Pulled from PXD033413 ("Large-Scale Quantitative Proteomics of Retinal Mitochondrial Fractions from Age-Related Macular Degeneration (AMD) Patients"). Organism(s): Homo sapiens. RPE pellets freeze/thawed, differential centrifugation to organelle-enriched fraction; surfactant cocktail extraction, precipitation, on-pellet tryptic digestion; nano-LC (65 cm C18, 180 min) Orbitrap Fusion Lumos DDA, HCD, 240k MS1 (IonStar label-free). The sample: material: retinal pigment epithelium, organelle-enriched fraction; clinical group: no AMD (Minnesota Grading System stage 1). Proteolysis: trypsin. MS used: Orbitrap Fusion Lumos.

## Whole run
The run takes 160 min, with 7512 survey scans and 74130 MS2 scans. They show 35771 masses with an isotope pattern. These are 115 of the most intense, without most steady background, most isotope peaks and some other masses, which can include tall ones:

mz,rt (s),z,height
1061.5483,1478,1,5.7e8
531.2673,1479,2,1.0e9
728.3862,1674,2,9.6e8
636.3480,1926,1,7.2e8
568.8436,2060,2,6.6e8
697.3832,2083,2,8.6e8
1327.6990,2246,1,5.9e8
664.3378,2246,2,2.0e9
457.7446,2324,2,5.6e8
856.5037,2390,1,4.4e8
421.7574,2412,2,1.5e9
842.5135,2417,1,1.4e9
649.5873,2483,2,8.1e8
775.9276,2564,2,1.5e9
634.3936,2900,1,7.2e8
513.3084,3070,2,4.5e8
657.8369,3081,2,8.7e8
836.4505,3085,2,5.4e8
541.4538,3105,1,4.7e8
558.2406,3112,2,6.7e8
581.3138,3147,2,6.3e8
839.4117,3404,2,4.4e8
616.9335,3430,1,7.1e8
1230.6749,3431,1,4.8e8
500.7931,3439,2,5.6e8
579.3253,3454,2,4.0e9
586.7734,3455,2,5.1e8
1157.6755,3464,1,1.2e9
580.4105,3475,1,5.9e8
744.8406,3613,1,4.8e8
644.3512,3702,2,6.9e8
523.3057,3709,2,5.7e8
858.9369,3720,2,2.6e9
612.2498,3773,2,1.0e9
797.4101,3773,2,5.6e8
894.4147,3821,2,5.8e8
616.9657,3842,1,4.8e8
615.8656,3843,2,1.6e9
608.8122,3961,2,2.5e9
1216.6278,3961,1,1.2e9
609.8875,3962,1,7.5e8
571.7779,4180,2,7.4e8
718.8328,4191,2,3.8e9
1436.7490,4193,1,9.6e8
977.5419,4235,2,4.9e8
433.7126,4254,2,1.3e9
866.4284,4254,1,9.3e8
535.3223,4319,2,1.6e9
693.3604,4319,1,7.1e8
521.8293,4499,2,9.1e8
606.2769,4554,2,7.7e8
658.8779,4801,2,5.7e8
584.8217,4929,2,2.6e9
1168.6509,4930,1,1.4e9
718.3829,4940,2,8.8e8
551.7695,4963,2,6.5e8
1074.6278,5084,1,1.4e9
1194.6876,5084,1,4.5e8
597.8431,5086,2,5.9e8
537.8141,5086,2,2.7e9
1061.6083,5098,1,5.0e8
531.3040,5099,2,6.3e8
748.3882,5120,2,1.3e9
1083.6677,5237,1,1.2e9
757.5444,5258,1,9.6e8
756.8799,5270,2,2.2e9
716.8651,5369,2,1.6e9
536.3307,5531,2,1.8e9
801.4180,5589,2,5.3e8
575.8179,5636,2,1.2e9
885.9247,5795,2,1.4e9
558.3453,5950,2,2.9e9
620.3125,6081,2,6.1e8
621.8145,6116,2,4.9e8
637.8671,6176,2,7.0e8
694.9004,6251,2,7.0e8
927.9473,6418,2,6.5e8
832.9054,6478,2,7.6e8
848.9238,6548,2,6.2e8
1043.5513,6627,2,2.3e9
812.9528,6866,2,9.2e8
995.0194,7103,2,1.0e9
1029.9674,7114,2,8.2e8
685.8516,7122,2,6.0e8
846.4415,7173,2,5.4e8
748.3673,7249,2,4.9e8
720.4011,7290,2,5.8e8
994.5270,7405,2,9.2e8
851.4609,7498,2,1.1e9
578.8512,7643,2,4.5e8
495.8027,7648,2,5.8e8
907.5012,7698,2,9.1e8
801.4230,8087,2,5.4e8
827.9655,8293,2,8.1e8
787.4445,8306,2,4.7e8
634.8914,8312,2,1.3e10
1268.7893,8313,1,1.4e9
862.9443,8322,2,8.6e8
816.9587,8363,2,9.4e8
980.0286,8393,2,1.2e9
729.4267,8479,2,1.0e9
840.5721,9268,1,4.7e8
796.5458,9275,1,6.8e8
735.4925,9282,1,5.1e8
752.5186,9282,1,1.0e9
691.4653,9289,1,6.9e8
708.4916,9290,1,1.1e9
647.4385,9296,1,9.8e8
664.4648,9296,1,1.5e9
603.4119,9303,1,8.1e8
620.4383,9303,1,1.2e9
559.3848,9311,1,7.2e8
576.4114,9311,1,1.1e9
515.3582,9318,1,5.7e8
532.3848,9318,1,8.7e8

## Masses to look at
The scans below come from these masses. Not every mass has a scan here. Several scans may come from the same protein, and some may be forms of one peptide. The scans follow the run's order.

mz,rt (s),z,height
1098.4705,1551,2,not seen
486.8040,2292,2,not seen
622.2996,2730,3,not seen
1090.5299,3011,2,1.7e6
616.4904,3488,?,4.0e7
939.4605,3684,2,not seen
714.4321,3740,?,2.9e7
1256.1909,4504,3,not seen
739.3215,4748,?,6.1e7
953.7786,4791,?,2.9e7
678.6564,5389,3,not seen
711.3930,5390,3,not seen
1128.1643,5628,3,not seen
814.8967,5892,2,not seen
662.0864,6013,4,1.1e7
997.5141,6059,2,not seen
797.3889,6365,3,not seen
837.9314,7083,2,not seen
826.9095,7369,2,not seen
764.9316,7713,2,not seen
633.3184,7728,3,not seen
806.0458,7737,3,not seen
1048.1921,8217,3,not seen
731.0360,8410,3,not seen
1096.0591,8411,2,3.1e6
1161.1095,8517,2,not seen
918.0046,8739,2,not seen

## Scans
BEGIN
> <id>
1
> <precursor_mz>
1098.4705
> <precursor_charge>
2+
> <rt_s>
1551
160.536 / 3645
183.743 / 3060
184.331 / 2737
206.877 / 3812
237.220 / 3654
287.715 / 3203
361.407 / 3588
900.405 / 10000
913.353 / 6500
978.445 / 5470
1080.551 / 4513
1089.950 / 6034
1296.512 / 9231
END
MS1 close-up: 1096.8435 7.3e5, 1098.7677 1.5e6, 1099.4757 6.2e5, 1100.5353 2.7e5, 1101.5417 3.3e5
Top hit: LQEEREDEEASQEEMSTR
Chance of being right: 60%
Also possible: none of these 40%
From: Sestrin-3 (SESN3, P58005), if the peptide is right
Fragment ions: b7 (900.405); precursor-NH3^2 (1089.950); y11 (1296.512)

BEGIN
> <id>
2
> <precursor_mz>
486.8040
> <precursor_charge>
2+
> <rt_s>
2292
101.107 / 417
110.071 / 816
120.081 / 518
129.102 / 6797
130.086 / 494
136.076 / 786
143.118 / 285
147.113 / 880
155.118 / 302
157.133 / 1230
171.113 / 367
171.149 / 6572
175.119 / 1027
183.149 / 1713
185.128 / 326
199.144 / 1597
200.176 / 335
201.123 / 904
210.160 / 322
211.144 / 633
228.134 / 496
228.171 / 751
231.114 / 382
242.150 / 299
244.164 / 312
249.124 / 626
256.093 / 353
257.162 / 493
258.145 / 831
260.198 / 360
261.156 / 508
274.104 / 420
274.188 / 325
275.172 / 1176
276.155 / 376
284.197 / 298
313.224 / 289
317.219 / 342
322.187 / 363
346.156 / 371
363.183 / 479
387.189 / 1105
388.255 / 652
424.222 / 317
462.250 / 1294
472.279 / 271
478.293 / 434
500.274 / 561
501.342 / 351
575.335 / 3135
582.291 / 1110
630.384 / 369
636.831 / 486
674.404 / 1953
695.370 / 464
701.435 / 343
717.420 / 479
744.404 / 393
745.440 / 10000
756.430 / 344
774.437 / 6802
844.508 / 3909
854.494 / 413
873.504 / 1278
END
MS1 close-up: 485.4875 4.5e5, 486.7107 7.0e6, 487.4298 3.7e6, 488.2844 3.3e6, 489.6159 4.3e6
Top hit: KVAVLVMGR
Chance of being right: 99%
From: GDH/6PGL endoplasmic bifunctional protein (H6PD, O95479)
Fragment ions: a1 (101.107); y1 (175.119); a2 (200.176); b2-H2O (210.160); b2-NH3 (211.144); b2 (228.171); internal AVL (284.197); y3-NH3 (346.156); y3 (363.183); y4 (462.250); precursor-NH3^2 (478.293); y5 (575.335); y6 (674.404); y7 (745.440); y8 (844.508)
Apparently also in the isolation window: VVGSELIQK (2+, m/z 486.79): y1 (147.113); b2 (199.144); y2 (275.172); y3 (388.255); y4 (501.342); y5 (630.384); y6 (717.420); y7 (774.437); y8 (873.504)

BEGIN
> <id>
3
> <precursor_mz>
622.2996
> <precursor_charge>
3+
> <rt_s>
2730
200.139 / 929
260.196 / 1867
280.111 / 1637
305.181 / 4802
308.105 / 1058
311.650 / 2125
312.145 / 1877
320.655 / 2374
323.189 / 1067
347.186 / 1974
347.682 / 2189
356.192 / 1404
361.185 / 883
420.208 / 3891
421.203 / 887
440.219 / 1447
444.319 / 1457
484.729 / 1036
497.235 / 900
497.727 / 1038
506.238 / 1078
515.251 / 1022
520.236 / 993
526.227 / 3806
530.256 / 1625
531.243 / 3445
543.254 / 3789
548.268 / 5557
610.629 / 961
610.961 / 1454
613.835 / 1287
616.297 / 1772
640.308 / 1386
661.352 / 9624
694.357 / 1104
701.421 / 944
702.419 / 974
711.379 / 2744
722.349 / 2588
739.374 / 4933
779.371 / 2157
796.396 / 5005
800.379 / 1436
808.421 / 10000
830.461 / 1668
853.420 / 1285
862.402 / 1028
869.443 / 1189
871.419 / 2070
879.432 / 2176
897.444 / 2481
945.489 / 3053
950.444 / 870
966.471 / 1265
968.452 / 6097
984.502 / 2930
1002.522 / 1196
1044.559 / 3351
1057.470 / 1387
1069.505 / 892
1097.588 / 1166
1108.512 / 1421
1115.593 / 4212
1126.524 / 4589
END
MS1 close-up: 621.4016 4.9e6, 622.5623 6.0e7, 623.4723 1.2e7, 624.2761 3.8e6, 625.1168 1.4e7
Top hit: QEREPVGTC(+57.02)FLQDGTK
Chance of being right: 99%
From: Integrin alpha-V (ITGAV, P06756)
Fragment ions: internal C(+57.02)F-CO (280.111); y3 (305.181); internal C(+57.02)F (308.105); b5-H2O^2 (311.650); b5-NH3^2 (312.145); b5^2 (320.655); b6-H2O^2 (361.185); y4 (420.208); b8-H2O^2 (440.219); y8^2 (484.729); b9-H2O^2 (520.236); b4-NH3 (526.227); y5-H2O (530.256); y5-NH3 (531.243); b4 (543.254); y5 (548.268); precursor-H2O^3 (616.297); b5 (640.308); y6 (661.352); a6 (711.379); b6-NH3 (722.349); b6 (739.374); b7-NH3 (779.371); b7 (796.396); y7 (808.421); a8 (869.443); b8-H2O (879.432); b8 (897.444); y8-H2O (950.444); y8 (968.452); b9 (1057.470); y9 (1069.505); y10-H2O (1108.512); y10 (1126.524)
Apparently also in the isolation window: KAVDEAADALLK (2+, m/z 622.35): b2 (200.139); y2 (260.196); y4 (444.319); y7 (701.421); b8 (800.379); y8 (830.461); b9 (871.419); y9 (945.489); b10 (984.502); y10 (1044.559); b11 (1097.588); y11 (1115.593)

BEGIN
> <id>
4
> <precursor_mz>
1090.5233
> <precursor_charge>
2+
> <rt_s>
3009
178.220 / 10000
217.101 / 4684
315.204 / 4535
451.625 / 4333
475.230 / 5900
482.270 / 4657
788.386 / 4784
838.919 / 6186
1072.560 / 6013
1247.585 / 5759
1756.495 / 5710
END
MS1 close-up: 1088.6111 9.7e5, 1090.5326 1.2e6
Top hit: ISQMTNLQELHLC(+57.02)HC(+57.02)PAK
Chance of being right: 60%
Also possible: none of these 40%
From: Volume-regulated anion channel subunit LRRC8D (LRRC8D, Q7L1W4), if the peptide is right
Fragment ions: y3 (315.204); y4 (475.230); b7 (788.386); y10-NH3 (1247.585)

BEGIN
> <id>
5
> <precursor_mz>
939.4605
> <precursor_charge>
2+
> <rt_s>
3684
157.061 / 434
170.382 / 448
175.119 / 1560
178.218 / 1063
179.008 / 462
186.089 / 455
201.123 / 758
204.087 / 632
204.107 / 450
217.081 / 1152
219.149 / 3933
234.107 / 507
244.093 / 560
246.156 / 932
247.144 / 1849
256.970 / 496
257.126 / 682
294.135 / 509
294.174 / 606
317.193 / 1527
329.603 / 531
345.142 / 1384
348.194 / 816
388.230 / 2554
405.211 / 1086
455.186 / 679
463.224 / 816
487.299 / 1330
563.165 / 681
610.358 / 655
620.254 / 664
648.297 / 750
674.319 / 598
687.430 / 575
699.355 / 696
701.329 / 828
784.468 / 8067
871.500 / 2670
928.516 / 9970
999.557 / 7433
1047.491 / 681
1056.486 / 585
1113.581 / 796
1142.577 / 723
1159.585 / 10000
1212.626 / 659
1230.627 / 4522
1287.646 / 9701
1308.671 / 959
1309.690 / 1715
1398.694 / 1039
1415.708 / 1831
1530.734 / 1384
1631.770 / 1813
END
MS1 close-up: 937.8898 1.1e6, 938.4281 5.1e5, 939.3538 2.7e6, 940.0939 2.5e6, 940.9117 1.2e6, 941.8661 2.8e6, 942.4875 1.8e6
Top hit: FVTDQGAC(+57.02)AGSPSLVAAAR
Chance of being right: 99%
From: Phospholipid phosphatase-related protein type 2 (PLPPR2, Q96GM1)
Fragment ions: y1 (175.119); internal QG (186.089); internal VT (201.123); internal TD (217.081); a2 (219.149); internal DQ (244.093); y2 (246.156); b2 (247.144); internal QGA (257.126); y3 (317.193); internal TDQ (345.142); b3 (348.194); y4 (388.230); y5 (487.299); b6 (648.297); y15-H2O^2 (699.355); b7-H2O (701.329); y8 (784.468); y9 (871.500); y10 (928.516); y11 (999.557); y12 (1159.585); y13-H2O (1212.626); y13 (1230.627); y14 (1287.646); y15 (1415.708); y16 (1530.734); y17 (1631.770)

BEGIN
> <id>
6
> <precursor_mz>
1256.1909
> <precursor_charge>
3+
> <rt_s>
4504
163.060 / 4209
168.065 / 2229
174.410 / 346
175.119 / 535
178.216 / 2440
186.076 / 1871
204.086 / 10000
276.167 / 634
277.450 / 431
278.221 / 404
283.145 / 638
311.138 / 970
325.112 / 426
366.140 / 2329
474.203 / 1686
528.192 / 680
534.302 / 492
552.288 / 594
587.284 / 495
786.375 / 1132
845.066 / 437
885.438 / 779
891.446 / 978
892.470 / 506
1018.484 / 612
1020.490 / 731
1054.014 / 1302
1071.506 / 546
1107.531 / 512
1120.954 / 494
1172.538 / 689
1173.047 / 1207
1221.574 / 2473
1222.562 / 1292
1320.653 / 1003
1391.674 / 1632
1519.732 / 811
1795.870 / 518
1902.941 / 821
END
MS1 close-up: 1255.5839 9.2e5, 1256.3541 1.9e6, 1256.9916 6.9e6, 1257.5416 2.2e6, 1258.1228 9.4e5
Top hit: not identified

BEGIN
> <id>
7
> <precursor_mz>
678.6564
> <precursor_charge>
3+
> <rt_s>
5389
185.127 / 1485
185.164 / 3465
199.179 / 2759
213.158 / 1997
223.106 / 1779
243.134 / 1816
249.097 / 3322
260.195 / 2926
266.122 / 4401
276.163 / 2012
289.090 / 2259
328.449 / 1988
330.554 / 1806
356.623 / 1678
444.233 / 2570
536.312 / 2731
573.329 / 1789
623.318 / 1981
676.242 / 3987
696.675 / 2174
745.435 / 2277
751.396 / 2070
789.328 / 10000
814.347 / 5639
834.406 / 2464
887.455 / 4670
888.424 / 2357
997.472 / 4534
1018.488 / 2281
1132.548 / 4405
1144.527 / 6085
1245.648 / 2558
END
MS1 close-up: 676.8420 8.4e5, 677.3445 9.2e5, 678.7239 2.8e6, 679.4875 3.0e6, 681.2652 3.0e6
Top hit: HQC(+57.02)SYLINMHVDEFLK
Chance of being right: 99%
From: Sestrin-3 (SESN3, P58005)
Fragment ions: b2-NH3 (249.097); y2 (260.195); b2 (266.122); y7^2 (444.233); y4 (536.312); y10^2 (623.318); b5 (676.242); b6 (789.328); b13^2 (814.347); y7 (887.455); y8 (1018.488); y9 (1132.548); y10 (1245.648)

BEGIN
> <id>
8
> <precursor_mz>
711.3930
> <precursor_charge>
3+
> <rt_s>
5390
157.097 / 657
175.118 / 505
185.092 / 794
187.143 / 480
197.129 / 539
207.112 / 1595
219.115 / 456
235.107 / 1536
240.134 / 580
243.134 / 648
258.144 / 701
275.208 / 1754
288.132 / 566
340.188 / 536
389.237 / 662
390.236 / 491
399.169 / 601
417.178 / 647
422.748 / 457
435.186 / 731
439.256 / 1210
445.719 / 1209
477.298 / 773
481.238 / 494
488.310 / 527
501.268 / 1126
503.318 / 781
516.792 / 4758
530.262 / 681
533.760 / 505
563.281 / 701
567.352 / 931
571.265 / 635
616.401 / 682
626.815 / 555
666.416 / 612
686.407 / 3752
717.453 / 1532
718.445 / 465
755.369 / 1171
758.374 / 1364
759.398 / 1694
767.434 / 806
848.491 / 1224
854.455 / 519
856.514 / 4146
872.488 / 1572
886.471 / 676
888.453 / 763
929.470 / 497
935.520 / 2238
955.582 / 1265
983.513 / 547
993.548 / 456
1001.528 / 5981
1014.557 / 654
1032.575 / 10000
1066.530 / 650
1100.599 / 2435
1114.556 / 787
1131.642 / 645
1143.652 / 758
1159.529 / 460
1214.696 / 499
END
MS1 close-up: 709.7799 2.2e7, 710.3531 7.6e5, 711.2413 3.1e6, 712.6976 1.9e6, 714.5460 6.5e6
Top hit: FSAEKPVIEVPSMTILDKK
Chance of being right: 99%
From: Volume-regulated anion channel subunit LRRC8D (LRRC8D, Q7L1W4)
Fragment ions: internal PS-CO (157.097); internal PS (185.092); internal PV (197.129); a2 (207.112); b2 (235.107); internal EK-H2O (240.134); internal IE (243.134); internal EK (258.144); y2 (275.208); b3-H2O (288.132); y3 (390.236); b4-H2O (417.178); b4 (435.186); internal PVIE (439.256); b9^2 (501.268); y4 (503.318); y9^2 (516.792); internal PSMTI (530.262); b5 (563.281); y5 (616.401); y6 (717.453); b7 (759.398); y7 (848.491); b8 (872.488); y8 (935.520); b9-H2O (983.513); b9 (1001.528); y9-H2O (1014.557); y9 (1032.575); b10 (1100.599); y10 (1131.642)
Apparently also in the isolation window: HKGGPMFYASTVGLPTVLEK (3+, m/z 711.38): y3 (389.237); y4 (488.310); y6 (686.407); b7 (755.369); y8 (856.514); y9 (955.582); y12 (1214.696)

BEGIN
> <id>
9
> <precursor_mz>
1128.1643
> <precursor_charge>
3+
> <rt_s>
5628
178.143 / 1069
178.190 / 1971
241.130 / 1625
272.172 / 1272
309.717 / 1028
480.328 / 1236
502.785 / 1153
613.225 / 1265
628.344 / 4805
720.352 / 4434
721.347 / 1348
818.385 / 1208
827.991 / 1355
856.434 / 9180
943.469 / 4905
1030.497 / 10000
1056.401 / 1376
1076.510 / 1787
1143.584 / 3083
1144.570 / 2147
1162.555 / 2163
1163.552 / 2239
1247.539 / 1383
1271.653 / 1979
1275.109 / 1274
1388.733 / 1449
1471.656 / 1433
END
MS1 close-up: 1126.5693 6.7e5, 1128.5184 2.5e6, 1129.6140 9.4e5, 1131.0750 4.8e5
Top hit: TRPSMFPEEGDFADEDSAEQLSSPMPSATPR
Chance of being right: 90%
From: SH3 and multiple ankyrin repeat domains protein 2 (SHANK2, Q9UPX8)
Fragment ions: b2-NH3 (241.130); y2 (272.172); y6 (628.344); b6 (720.352); y8 (856.434); y9 (943.469); y10 (1030.497); y11 (1143.584); b11 (1247.539); y12 (1271.653)

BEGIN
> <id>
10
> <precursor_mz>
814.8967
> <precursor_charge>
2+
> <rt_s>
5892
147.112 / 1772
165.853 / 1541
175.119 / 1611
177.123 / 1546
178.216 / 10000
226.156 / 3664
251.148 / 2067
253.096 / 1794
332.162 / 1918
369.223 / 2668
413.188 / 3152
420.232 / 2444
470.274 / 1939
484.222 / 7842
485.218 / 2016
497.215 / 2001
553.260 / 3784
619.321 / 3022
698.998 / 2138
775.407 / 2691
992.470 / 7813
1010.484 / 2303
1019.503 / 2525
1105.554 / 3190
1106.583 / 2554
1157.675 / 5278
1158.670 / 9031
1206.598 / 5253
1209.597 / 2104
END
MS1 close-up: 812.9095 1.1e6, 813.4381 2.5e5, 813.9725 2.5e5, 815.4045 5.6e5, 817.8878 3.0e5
Top hit: GDIHTLGC(+57.02)GVAQC(+57.02)LK
Chance of being right: 99%
From: Integrin alpha-V (ITGAV, P06756)
Fragment ions: y1 (147.112); y3 (420.232); y5 (619.321); y7 (775.407); y9 (992.470); b10 (1010.484); y10 (1105.554); y11 (1206.598)

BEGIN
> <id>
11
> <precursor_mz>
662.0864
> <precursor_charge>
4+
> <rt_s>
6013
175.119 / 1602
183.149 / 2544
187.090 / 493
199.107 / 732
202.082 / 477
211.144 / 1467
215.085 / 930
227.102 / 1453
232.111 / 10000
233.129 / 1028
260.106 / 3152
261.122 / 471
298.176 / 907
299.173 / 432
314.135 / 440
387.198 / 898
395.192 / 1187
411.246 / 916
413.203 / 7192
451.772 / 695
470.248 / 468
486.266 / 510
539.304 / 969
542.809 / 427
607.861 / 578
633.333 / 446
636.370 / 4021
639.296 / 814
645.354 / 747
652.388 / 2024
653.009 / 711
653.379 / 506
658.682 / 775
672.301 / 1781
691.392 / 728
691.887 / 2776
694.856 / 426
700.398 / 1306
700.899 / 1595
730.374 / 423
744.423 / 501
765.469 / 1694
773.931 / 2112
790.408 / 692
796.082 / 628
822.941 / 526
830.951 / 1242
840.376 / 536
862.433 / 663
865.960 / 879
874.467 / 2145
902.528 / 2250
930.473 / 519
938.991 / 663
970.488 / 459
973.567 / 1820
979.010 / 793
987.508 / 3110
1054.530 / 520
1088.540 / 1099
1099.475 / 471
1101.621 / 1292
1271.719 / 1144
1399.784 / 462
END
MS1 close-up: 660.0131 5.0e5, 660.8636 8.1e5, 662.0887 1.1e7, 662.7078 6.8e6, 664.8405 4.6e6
Top hit: C(+57.02)VPLSDPESNFQGLQAHLLQHVR
Chance of being right: 99%
From: GDH/6PGL endoplasmic bifunctional protein (H6PD, O95479)
Fragment ions: y1 (175.119); internal PL-CO (183.149); internal PE-CO (199.107); internal SN (202.082); internal PL (211.144); internal PE (227.102); a2 (232.111); b2 (260.106); internal PLS (298.176); internal QGL (299.173); internal PES (314.135); y3 (411.246); internal PLSD (413.203); y7^2 (451.772); b4 (470.248); y4 (539.304); y9-NH3^2 (542.809); y10^2 (607.861); y11^2 (636.370); internal PLSDPE (639.296); y5 (652.388); y17^3 (658.682); b6 (672.301); y12-NH3^2 (691.887); y12^2 (700.398); y12^2 M+1 (700.899); y6 (765.469); y13^2 (773.931); y21^3 (796.082); y14^2 (830.951); y15-NH3^2 (865.960); y15^2 (874.467); y7 (902.528); y16-NH3^2 (930.473); y16^2 (938.991); y8 (973.567); y17-NH3^2 (979.010); y17^2 (987.508); y19^2 (1088.540); b10 (1099.475); y9 (1101.621); y11 (1271.719); y12 (1399.784)

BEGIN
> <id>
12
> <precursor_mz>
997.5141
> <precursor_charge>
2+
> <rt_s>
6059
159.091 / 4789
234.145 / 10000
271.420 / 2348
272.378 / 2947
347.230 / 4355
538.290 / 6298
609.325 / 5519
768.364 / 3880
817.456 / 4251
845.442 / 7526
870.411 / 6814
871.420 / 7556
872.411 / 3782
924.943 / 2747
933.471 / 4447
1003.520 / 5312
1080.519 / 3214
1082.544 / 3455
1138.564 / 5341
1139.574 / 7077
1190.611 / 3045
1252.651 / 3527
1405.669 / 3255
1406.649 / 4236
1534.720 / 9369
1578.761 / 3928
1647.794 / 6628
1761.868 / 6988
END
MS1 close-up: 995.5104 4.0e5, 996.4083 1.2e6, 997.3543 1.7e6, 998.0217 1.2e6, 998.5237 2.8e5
Top hit: YRESPLVSAWSEELISK
Chance of being right: 90%
From: GDH/6PGL endoplasmic bifunctional protein (H6PD, O95479)
Fragment ions: imm W (159.091); y2 (234.145); y3 (347.230); a7 (817.456); b7 (845.442); b9 (1003.520); b12 (1405.669); b13 (1534.720); b14 (1647.794)

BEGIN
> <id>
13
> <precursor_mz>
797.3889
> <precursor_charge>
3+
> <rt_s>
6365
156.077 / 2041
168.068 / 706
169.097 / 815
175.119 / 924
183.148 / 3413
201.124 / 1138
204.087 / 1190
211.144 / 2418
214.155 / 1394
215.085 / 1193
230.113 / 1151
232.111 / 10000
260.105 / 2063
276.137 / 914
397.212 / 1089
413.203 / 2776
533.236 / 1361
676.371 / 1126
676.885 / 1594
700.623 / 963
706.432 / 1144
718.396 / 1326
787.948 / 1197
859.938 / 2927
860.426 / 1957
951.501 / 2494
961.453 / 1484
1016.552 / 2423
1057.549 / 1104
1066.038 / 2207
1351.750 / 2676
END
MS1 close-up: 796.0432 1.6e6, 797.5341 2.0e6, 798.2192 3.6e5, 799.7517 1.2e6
Compared with scan 11, this peptide measures about 255.17 Da lighter. Shared peaks include that scan's b2. Moved by the same mass, divided by the ion's charge: scan 11's y3 to 156.077 (y1 here), y5 to 397.212 (y3 here), y8 to 718.396 (y6 here), y11 to 1016.552 (y9 here), y17^2 to 859.938 (y15^2 here).
Top hit: C(+57.02)VPLSDPESNFQGLQAHLLQH
Chance of being right: 90%
From: GDH/6PGL endoplasmic bifunctional protein (H6PD, O95479)
Fragment ions: y1 (156.077); internal PL-CO (183.148); internal LS (201.124); internal PL (211.144); a2 (232.111); b2 (260.105); y3 (397.212); internal PLSD (413.203); y6 (718.396); y15^2 (859.938); y9 (1016.552); y19^2 (1066.038)

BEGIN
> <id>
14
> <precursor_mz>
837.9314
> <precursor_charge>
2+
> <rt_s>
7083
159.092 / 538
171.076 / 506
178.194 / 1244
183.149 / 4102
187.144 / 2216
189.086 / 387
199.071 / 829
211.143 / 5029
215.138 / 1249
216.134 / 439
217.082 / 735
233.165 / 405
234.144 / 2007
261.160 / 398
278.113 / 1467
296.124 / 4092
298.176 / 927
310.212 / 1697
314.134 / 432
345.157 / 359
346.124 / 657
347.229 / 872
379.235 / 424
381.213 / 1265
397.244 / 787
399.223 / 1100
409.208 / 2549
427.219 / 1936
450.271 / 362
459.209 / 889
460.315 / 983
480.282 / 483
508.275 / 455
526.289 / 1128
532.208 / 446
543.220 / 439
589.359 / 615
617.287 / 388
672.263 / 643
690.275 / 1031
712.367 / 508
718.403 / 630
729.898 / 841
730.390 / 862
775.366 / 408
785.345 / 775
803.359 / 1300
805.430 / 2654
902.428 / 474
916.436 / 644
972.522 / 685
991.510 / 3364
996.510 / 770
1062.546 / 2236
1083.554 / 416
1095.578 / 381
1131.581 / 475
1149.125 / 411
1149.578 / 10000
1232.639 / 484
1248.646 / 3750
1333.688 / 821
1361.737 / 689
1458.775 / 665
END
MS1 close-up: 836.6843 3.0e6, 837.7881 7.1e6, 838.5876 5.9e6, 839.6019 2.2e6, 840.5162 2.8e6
Against scan 12, the neutral mass is about 319.17 Da lighter. Recurring here: that scan's y2 and y3. Moved by the same mass: that scan's b7 to 526.289 (b5 here).
Top hit: ESPLVSAWSEELISK
Chance of being right: 99%
From: GDH/6PGL endoplasmic bifunctional protein (H6PD, O95479)
Fragment ions: imm W (159.092); internal PL-CO (183.149); a2 (189.086); b2-H2O (199.071); internal PL (211.143); y2-H2O (216.134); b2 (217.082); y2 (234.144); b3-H2O (296.124); internal SPL (298.176); internal PLV (310.212); b3 (314.134); internal SAW (345.157); internal SEE (346.124); y3 (347.229); internal SPLV (397.244); a4 (399.223); b4-H2O (409.208); b4 (427.219); internal SEEL (459.209); y4 (460.315); b5-H2O (508.275); b5 (526.289); y5 (589.359); y6 (718.403); y13^2 (729.898); y7 (805.430); y8 (991.510); y9 (1062.546); y10-H2O (1131.581); y10 (1149.578); y11 (1248.646); y12 (1361.737); y13 (1458.775)
Apparently also in the isolation window: TLMAGDSTLSTVTHVIVDEVHER (3+, m/z 837.42): b2 (215.138); y8 (996.510); y9 (1095.578); y10 (1232.639); y11 (1333.688)

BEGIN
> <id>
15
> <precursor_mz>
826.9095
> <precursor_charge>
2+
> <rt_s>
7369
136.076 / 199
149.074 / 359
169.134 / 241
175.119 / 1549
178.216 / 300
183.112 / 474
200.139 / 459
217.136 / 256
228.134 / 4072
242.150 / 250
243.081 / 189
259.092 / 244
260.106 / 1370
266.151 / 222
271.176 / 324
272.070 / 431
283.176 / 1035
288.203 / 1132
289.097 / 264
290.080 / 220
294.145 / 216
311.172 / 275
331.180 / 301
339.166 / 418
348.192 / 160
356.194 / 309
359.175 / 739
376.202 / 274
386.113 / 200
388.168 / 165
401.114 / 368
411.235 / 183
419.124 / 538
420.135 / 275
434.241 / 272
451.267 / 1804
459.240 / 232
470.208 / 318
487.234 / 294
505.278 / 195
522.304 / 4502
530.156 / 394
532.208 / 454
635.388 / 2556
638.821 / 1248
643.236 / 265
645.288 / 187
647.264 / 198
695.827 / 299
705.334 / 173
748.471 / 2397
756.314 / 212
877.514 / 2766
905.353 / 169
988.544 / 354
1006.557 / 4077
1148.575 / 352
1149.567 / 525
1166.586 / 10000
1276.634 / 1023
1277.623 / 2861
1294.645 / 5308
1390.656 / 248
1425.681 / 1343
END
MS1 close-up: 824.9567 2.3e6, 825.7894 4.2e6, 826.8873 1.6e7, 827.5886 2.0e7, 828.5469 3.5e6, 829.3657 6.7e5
Top hit: GGLMQC(+57.02)EELIAYLR
Chance of being right: 99%
From: Integrin alpha-V (ITGAV, P06756)
Fragment ions: imm Y (136.076); y1 (175.119); a3 (200.139); b3 (228.134); internal EE (259.092); internal MQ (260.106); y2-NH3 (271.176); internal C(+57.02)E-H2O (272.070); y2 (288.203); internal QC(+57.02) (289.097); internal C(+57.02)E (290.080); a4 (331.180); internal IAY (348.192); b4 (359.175); internal C(+57.02)EE-H2O (401.114); internal C(+57.02)EE (419.124); internal MQC(+57.02) (420.135); y3-NH3 (434.241); y3 (451.267); a5 (459.240); b5-NH3 (470.208); b5 (487.234); y4-NH3 (505.278); y4 (522.304); internal C(+57.02)EEL (532.208); y5 (635.388); y10-H2O^2 (638.821); b6 (647.264); y6 (748.471); y7 (877.514); b8 (905.353); y8-H2O (988.544); y8 (1006.557); y9-H2O (1148.575); y9-NH3 (1149.567); y9 (1166.586); y10-H2O (1276.634); y10-NH3 (1277.623); y10 (1294.645); y11 (1425.681)

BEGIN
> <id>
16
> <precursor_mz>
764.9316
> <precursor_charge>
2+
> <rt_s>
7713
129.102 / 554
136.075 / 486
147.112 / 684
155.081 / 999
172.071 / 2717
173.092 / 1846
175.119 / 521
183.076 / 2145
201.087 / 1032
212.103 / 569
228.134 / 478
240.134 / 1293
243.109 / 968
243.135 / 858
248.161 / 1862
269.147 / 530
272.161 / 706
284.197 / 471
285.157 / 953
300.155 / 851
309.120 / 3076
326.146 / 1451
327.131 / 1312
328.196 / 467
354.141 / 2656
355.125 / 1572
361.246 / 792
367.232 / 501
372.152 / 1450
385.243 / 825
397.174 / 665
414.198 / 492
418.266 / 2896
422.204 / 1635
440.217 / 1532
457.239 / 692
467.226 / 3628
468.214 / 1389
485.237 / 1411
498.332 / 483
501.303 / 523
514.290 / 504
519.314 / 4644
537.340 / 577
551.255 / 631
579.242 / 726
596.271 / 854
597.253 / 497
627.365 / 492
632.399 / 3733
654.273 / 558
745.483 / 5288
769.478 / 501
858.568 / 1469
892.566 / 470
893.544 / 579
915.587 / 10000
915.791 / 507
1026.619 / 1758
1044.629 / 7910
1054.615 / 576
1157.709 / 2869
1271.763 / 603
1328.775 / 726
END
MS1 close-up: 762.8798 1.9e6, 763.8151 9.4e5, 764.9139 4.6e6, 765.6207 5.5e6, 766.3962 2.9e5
Top hit: EAGNLEGILLTGLTK
Chance of being right: 99%
From: GATOR2 complex protein MIOS (MIOS, Q9NXC5)
Fragment ions: y1-H2O (129.102); y1 (147.112); internal GN (172.071); a2 (173.092); b2-H2O (183.076); b2 (201.087); internal NL (228.134); internal AGN (243.109); internal LE (243.135); y2 (248.161); internal LTG (272.161); internal GIL (284.197); internal GNL (285.157); internal LEG (300.155); b4-H2O (354.141); b4-NH3 (355.125); y3 (361.246); b4 (372.152); internal LLTG (385.243); internal GNLE (414.198); y4 (418.266); a5 (457.239); b5-H2O (467.226); b5-NH3 (468.214); b5 (485.237); y5-H2O (501.303); y5 (519.314); b6-H2O (596.271); b6-NH3 (597.253); y6 (632.399); b7-NH3 (654.273); y7 (745.483); y8 (858.568); y9 (915.587); y10-H2O (1026.619); y10 (1044.629); y11 (1157.709); y12 (1271.763); y13 (1328.775)

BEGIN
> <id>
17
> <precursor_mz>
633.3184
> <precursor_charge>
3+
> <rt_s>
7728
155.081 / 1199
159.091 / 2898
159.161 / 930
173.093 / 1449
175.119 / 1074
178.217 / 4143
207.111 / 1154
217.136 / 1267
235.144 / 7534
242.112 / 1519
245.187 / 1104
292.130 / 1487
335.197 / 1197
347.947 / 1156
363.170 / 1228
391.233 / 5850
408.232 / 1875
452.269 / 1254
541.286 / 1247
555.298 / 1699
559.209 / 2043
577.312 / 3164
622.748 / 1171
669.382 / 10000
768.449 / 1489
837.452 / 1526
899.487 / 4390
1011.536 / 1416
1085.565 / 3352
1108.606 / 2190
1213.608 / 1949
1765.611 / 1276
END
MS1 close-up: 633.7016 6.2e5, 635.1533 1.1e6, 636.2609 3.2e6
Top hit: YVTSAYQWMVPFLHR
Chance of being right: 90%
From: NBAS subunit of NRZ tethering complex (NBAS, A2RRP1)
Fragment ions: imm W (159.091); y1 (175.119); a2 (235.144); internal YQ (292.130); y5^2 (335.197); y3-NH3 (408.232); y4-NH3 (555.298); y5 (669.382); y6 (768.449); y7 (899.487); y8 (1085.565); y9 (1213.608)

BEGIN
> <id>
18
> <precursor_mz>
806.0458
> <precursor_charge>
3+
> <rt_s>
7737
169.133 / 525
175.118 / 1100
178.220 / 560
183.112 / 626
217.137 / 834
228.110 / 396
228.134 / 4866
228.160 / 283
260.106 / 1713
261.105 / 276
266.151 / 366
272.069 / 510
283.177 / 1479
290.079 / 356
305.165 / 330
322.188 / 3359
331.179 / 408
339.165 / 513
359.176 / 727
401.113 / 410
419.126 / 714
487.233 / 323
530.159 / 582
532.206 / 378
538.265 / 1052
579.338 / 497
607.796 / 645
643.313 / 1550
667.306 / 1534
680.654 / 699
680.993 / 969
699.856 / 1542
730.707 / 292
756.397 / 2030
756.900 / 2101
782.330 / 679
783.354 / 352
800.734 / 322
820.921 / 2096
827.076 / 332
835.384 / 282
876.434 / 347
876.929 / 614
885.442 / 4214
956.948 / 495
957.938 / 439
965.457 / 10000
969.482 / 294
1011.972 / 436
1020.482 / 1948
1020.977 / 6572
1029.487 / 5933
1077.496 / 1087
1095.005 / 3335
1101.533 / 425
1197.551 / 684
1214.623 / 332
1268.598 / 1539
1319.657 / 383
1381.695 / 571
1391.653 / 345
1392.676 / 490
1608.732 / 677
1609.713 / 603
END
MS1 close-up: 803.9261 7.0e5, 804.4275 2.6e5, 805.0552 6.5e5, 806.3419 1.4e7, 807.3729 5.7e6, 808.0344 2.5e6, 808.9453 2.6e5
Against scan 15, the neutral mass is about 763.31 Da heavier. Recurring here: that scan's b3, b4, b5 and y1.
Top hit: GGLMQC(+57.02)EELIAYLRDESEFR
Chance of being right: 99%
From: Integrin alpha-V (ITGAV, P06756)
Fragment ions: y1 (175.118); b3 (228.134); internal MQ (260.106); internal C(+57.02)E-H2O (272.069); internal C(+57.02)E (290.079); y2-NH3 (305.165); y2 (322.188); a4 (331.179); b4 (359.176); internal C(+57.02)EE-H2O (401.113); internal C(+57.02)EE (419.126); b5 (487.233); internal C(+57.02)EEL (532.206); y4 (538.265); y9^2 (607.796); y10^2 (643.313); y5 (667.306); y11^2 (699.856); y12^2 (756.397); y12^2 M+1 (756.900); y6 (782.330); y13^2 (820.921); y14-H2O^2 (876.434); y14-NH3^2 (876.929); y14^2 (885.442); y15-NH3^2 (956.948); y15^2 (965.457); y16-H2O^2 (1020.482); y16-NH3^2 (1020.977); y16^2 (1029.487); y17^2 (1095.005); y9-NH3 (1197.551); y10-NH3 (1268.598)

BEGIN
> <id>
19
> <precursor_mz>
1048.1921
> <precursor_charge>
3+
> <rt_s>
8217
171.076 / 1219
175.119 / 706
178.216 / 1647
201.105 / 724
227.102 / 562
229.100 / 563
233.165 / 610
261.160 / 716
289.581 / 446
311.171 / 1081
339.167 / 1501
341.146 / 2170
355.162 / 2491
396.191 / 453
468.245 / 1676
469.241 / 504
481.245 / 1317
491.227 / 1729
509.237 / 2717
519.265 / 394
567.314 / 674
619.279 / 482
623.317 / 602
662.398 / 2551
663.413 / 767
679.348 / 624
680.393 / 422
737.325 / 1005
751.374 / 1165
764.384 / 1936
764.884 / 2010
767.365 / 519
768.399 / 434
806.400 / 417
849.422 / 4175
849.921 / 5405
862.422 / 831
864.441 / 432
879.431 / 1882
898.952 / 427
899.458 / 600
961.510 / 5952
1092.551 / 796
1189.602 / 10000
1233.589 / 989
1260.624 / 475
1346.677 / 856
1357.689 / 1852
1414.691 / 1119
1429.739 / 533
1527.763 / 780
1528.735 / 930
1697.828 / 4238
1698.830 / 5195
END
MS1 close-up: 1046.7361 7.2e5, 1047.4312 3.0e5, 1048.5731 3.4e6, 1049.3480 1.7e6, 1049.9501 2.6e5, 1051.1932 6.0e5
Top hit: LFFSQQQPEQLVP(+15.99)GP(+15.99)GPAPMPSDFQVLR
Chance of being right: 40%
Also possible: none of these 60%
From: GDH/6PGL endoplasmic bifunctional protein (H6PD, O95479), if the peptide is right
Fragment ions: internal P(+15.99)G (171.076); y1 (175.119); internal PM-CO (201.105); internal PE (227.102); internal PM (229.100); a2 (233.165); b2 (261.160); internal P(+15.99)GPA (339.167); internal P(+15.99)GP(+15.99)G (341.146); internal QPE (355.162); internal PEQL (468.245); internal FSQQ (491.227); internal P(+15.99)GP(+15.99)GPA (509.237); internal PEQLV (567.314); b5 (623.317); y5 (662.398); y12^2 (679.348); b6 (751.374); y14^2 (764.384); y14^2 M+1 (764.884); y16^2 (849.422); y16^2 M+1 (849.921); b7 (879.431); y17^2 (898.952); y17^2 M+1 (899.458); y8 (961.510); y9 (1092.551); y10 (1189.602); b10 (1233.589); y11 (1260.624); b11 (1346.677); y12 (1357.689); y14 (1527.763); y16 (1697.828); y16 M+1 (1698.830)

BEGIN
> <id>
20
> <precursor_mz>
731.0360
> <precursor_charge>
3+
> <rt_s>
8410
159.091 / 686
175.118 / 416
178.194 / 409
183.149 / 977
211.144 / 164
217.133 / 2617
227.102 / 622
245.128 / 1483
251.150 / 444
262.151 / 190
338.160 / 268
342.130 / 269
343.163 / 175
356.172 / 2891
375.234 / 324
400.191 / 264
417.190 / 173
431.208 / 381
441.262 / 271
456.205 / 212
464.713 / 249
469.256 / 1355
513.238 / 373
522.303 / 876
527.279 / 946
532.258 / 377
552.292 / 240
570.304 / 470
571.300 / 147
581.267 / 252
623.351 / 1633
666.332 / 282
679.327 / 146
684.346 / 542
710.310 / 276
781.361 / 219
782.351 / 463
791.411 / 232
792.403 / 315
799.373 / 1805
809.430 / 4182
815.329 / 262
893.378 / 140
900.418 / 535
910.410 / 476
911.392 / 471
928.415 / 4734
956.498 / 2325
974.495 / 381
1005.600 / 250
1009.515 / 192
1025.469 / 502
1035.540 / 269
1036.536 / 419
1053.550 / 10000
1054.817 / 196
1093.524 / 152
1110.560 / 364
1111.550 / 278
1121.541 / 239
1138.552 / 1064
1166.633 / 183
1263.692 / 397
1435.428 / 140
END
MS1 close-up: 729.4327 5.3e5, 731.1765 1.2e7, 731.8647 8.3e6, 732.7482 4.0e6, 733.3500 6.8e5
Top hit: AFHITNDEPIPFWTFLSR
Chance of being right: 99%
From: Sterol-4-alpha-carboxylate 3-dehydrogenase, decarboxylating (NSDHL, Q15738)
Fragment ions: imm W (159.091); y1 (175.118); internal PI-CO (183.149); internal PI (211.144); internal PF-CO (217.133); internal EP (227.102); internal PF (245.128); internal HI (251.150); y2 (262.151); b3-H2O (338.160); internal DEP (342.130); b3 (356.172); y3 (375.234); b7^2 (400.191); internal PFW (431.208); a4 (441.262); b8^2 (464.713); b4 (469.256); b9^2 (513.238); y4 (522.303); y8^2 (527.279); internal PFWT (532.258); b5-H2O (552.292); b5 (570.304); y5 (623.351); b6-H2O (666.332); internal PFWTF (679.327); b6 (684.346); b7-H2O (781.361); b7-NH3 (782.351); y6-NH3 (792.403); b7 (799.373); y6 (809.430); b15-NH3^2 (900.418); b8-H2O (910.410); b8-NH3 (911.392); b8 (928.415); y7 (956.498); b9 (1025.469); y8-H2O (1035.540); y8 (1053.550); a10 (1110.560); b10 (1138.552); y9 (1166.633); y10 (1263.692)

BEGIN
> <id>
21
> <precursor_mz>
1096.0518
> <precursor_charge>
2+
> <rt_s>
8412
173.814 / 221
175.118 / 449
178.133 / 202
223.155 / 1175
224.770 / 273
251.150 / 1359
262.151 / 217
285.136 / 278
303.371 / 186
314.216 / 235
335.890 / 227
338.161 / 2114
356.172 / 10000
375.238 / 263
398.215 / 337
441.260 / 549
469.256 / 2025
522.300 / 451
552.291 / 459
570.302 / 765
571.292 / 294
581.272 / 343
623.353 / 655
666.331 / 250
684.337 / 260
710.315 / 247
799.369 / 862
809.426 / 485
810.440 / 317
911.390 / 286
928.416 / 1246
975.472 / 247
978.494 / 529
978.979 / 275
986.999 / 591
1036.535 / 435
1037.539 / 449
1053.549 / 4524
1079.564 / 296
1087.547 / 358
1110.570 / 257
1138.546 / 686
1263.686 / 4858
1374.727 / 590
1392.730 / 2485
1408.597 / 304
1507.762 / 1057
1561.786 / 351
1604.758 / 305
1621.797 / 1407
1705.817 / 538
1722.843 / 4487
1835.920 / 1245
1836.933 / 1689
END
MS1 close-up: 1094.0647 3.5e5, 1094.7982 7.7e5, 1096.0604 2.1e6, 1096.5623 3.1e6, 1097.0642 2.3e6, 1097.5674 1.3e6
The same neutral mass as scan 20, at another charge and at about the same time. The peaks in common include that scan's y1, y2, y3, y4, y5, y6, y8 and y10.
Top hit: AFHITNDEPIPFWTFLSR
Chance of being right: 99%
From: Sterol-4-alpha-carboxylate 3-dehydrogenase, decarboxylating (NSDHL, Q15738)
Fragment ions: y1 (175.118); internal HI-CO (223.155); internal HI (251.150); y2 (262.151); internal FH (285.136); b3-H2O (338.161); b3 (356.172); y3 (375.238); internal FHI (398.215); a4 (441.260); b4 (469.256); y4 (522.300); b5-H2O (552.291); b5 (570.302); y5 (623.353); b6-H2O (666.331); b6 (684.337); b7 (799.369); y6 (809.426); b8-NH3 (911.390); b8 (928.416); y16-NH3^2 (978.494); y16^2 (986.999); y8 (1053.549); precursor-NH3^2 (1087.547); b10 (1138.546); y10 (1263.686); y11-H2O (1374.727); y11 (1392.730); y12 (1507.762); y13-NH3 (1604.758); y13 (1621.797); y14-NH3 (1705.817); y14 (1722.843); y15 (1835.920); y15 M+1 (1836.933)

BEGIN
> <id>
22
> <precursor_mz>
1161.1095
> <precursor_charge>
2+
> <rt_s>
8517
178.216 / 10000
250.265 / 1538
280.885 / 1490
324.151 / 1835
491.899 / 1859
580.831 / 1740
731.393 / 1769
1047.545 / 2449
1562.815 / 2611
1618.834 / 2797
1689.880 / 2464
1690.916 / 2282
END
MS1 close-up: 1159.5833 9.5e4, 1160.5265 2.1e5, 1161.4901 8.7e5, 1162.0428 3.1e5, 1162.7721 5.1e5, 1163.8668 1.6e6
Top hit: QEFLLAGPGGLGMFATVAGISQR with an M+1 precursor
Chance of being right: 60%
Also possible: none of these 40%
From: Transforming growth factor-beta receptor-associated protein 1 (TGFBRAP1, Q8WUH2), if the peptide is right
Fragment ions: y17 (1618.834); b17 (1689.880)

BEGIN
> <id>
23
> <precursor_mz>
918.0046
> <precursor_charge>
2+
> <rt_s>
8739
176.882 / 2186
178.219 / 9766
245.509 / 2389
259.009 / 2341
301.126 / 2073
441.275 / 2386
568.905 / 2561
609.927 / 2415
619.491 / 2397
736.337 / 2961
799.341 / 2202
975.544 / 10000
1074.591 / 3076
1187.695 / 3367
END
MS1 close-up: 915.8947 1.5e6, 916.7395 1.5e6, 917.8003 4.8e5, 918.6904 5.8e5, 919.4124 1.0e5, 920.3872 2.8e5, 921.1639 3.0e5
Top hit: WNYALLVPMLGLAAFR
Chance of being right: 60%
Also possible: none of these 40%
From: Coiled-coil domain-containing protein 127 (CCDC127, Q96BQ5), if the peptide is right
Fragment ions: b2 (301.126); y9 (975.544); y11 (1187.695)

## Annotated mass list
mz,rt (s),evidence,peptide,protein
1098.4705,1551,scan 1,LQEEREDEEASQEEMSTR (uncertain),"SESN3, if the peptide is right"
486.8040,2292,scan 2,KVAVLVMGR,H6PD
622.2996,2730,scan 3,QEREPVGTC(+57.02)FLQDGTK,ITGAV
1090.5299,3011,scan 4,ISQMTNLQELHLC(+57.02)HC(+57.02)PAK (uncertain),"LRRC8D, if the peptide is right"
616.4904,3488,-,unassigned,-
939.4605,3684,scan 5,FVTDQGAC(+57.02)AGSPSLVAAAR,PLPPR2
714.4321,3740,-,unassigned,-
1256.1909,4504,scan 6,unassigned,-
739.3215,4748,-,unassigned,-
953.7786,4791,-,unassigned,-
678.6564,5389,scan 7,HQC(+57.02)SYLINMHVDEFLK,SESN3
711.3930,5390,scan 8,FSAEKPVIEVPSMTILDKK,LRRC8D
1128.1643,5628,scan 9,TRPSMFPEEGDFADEDSAEQLSSPMPSATPR,SHANK2
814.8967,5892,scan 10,GDIHTLGC(+57.02)GVAQC(+57.02)LK,ITGAV
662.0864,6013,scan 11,C(+57.02)VPLSDPESNFQGLQAHLLQHVR,H6PD
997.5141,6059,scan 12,YRESPLVSAWSEELISK,H6PD
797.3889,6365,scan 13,C(+57.02)VPLSDPESNFQGLQAHLLQH,H6PD
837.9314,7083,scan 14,ESPLVSAWSEELISK,H6PD
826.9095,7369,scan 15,GGLMQC(+57.02)EELIAYLR,ITGAV
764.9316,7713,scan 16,EAGNLEGILLTGLTK,MIOS
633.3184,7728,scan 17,YVTSAYQWMVPFLHR,NBAS
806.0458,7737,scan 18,GGLMQC(+57.02)EELIAYLRDESEFR,ITGAV
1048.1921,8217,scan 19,LFFSQQQPEQLVP(+15.99)GP(+15.99)GPAPMPSDFQVLR (only a guess),"H6PD, if the peptide is right"
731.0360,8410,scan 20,AFHITNDEPIPFWTFLSR,NSDHL
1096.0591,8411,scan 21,AFHITNDEPIPFWTFLSR,NSDHL
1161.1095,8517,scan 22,QEFLLAGPGGLGMFATVAGISQR with an M+1 precursor (uncertain),"TGFBRAP1, if the peptide is right"
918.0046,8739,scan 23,WNYALLVPMLGLAAFR (uncertain),"CCDC127, if the peptide is right"

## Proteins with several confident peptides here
- Scans 2, 11, 12, 13 and 14: 5 peptides of GDH/6PGL endoplasmic bifunctional protein (H6PD, O95479). These scans cover residues 550-566, 623-645 and 741-749 of its 791 residues. Scan 19 may belong here too.
- Scans 3, 10, 15 and 18: 4 peptides of Integrin alpha-V (ITGAV, P06756). These scans cover residues 150-165, 560-579 and 897-911 of its 1048 residues.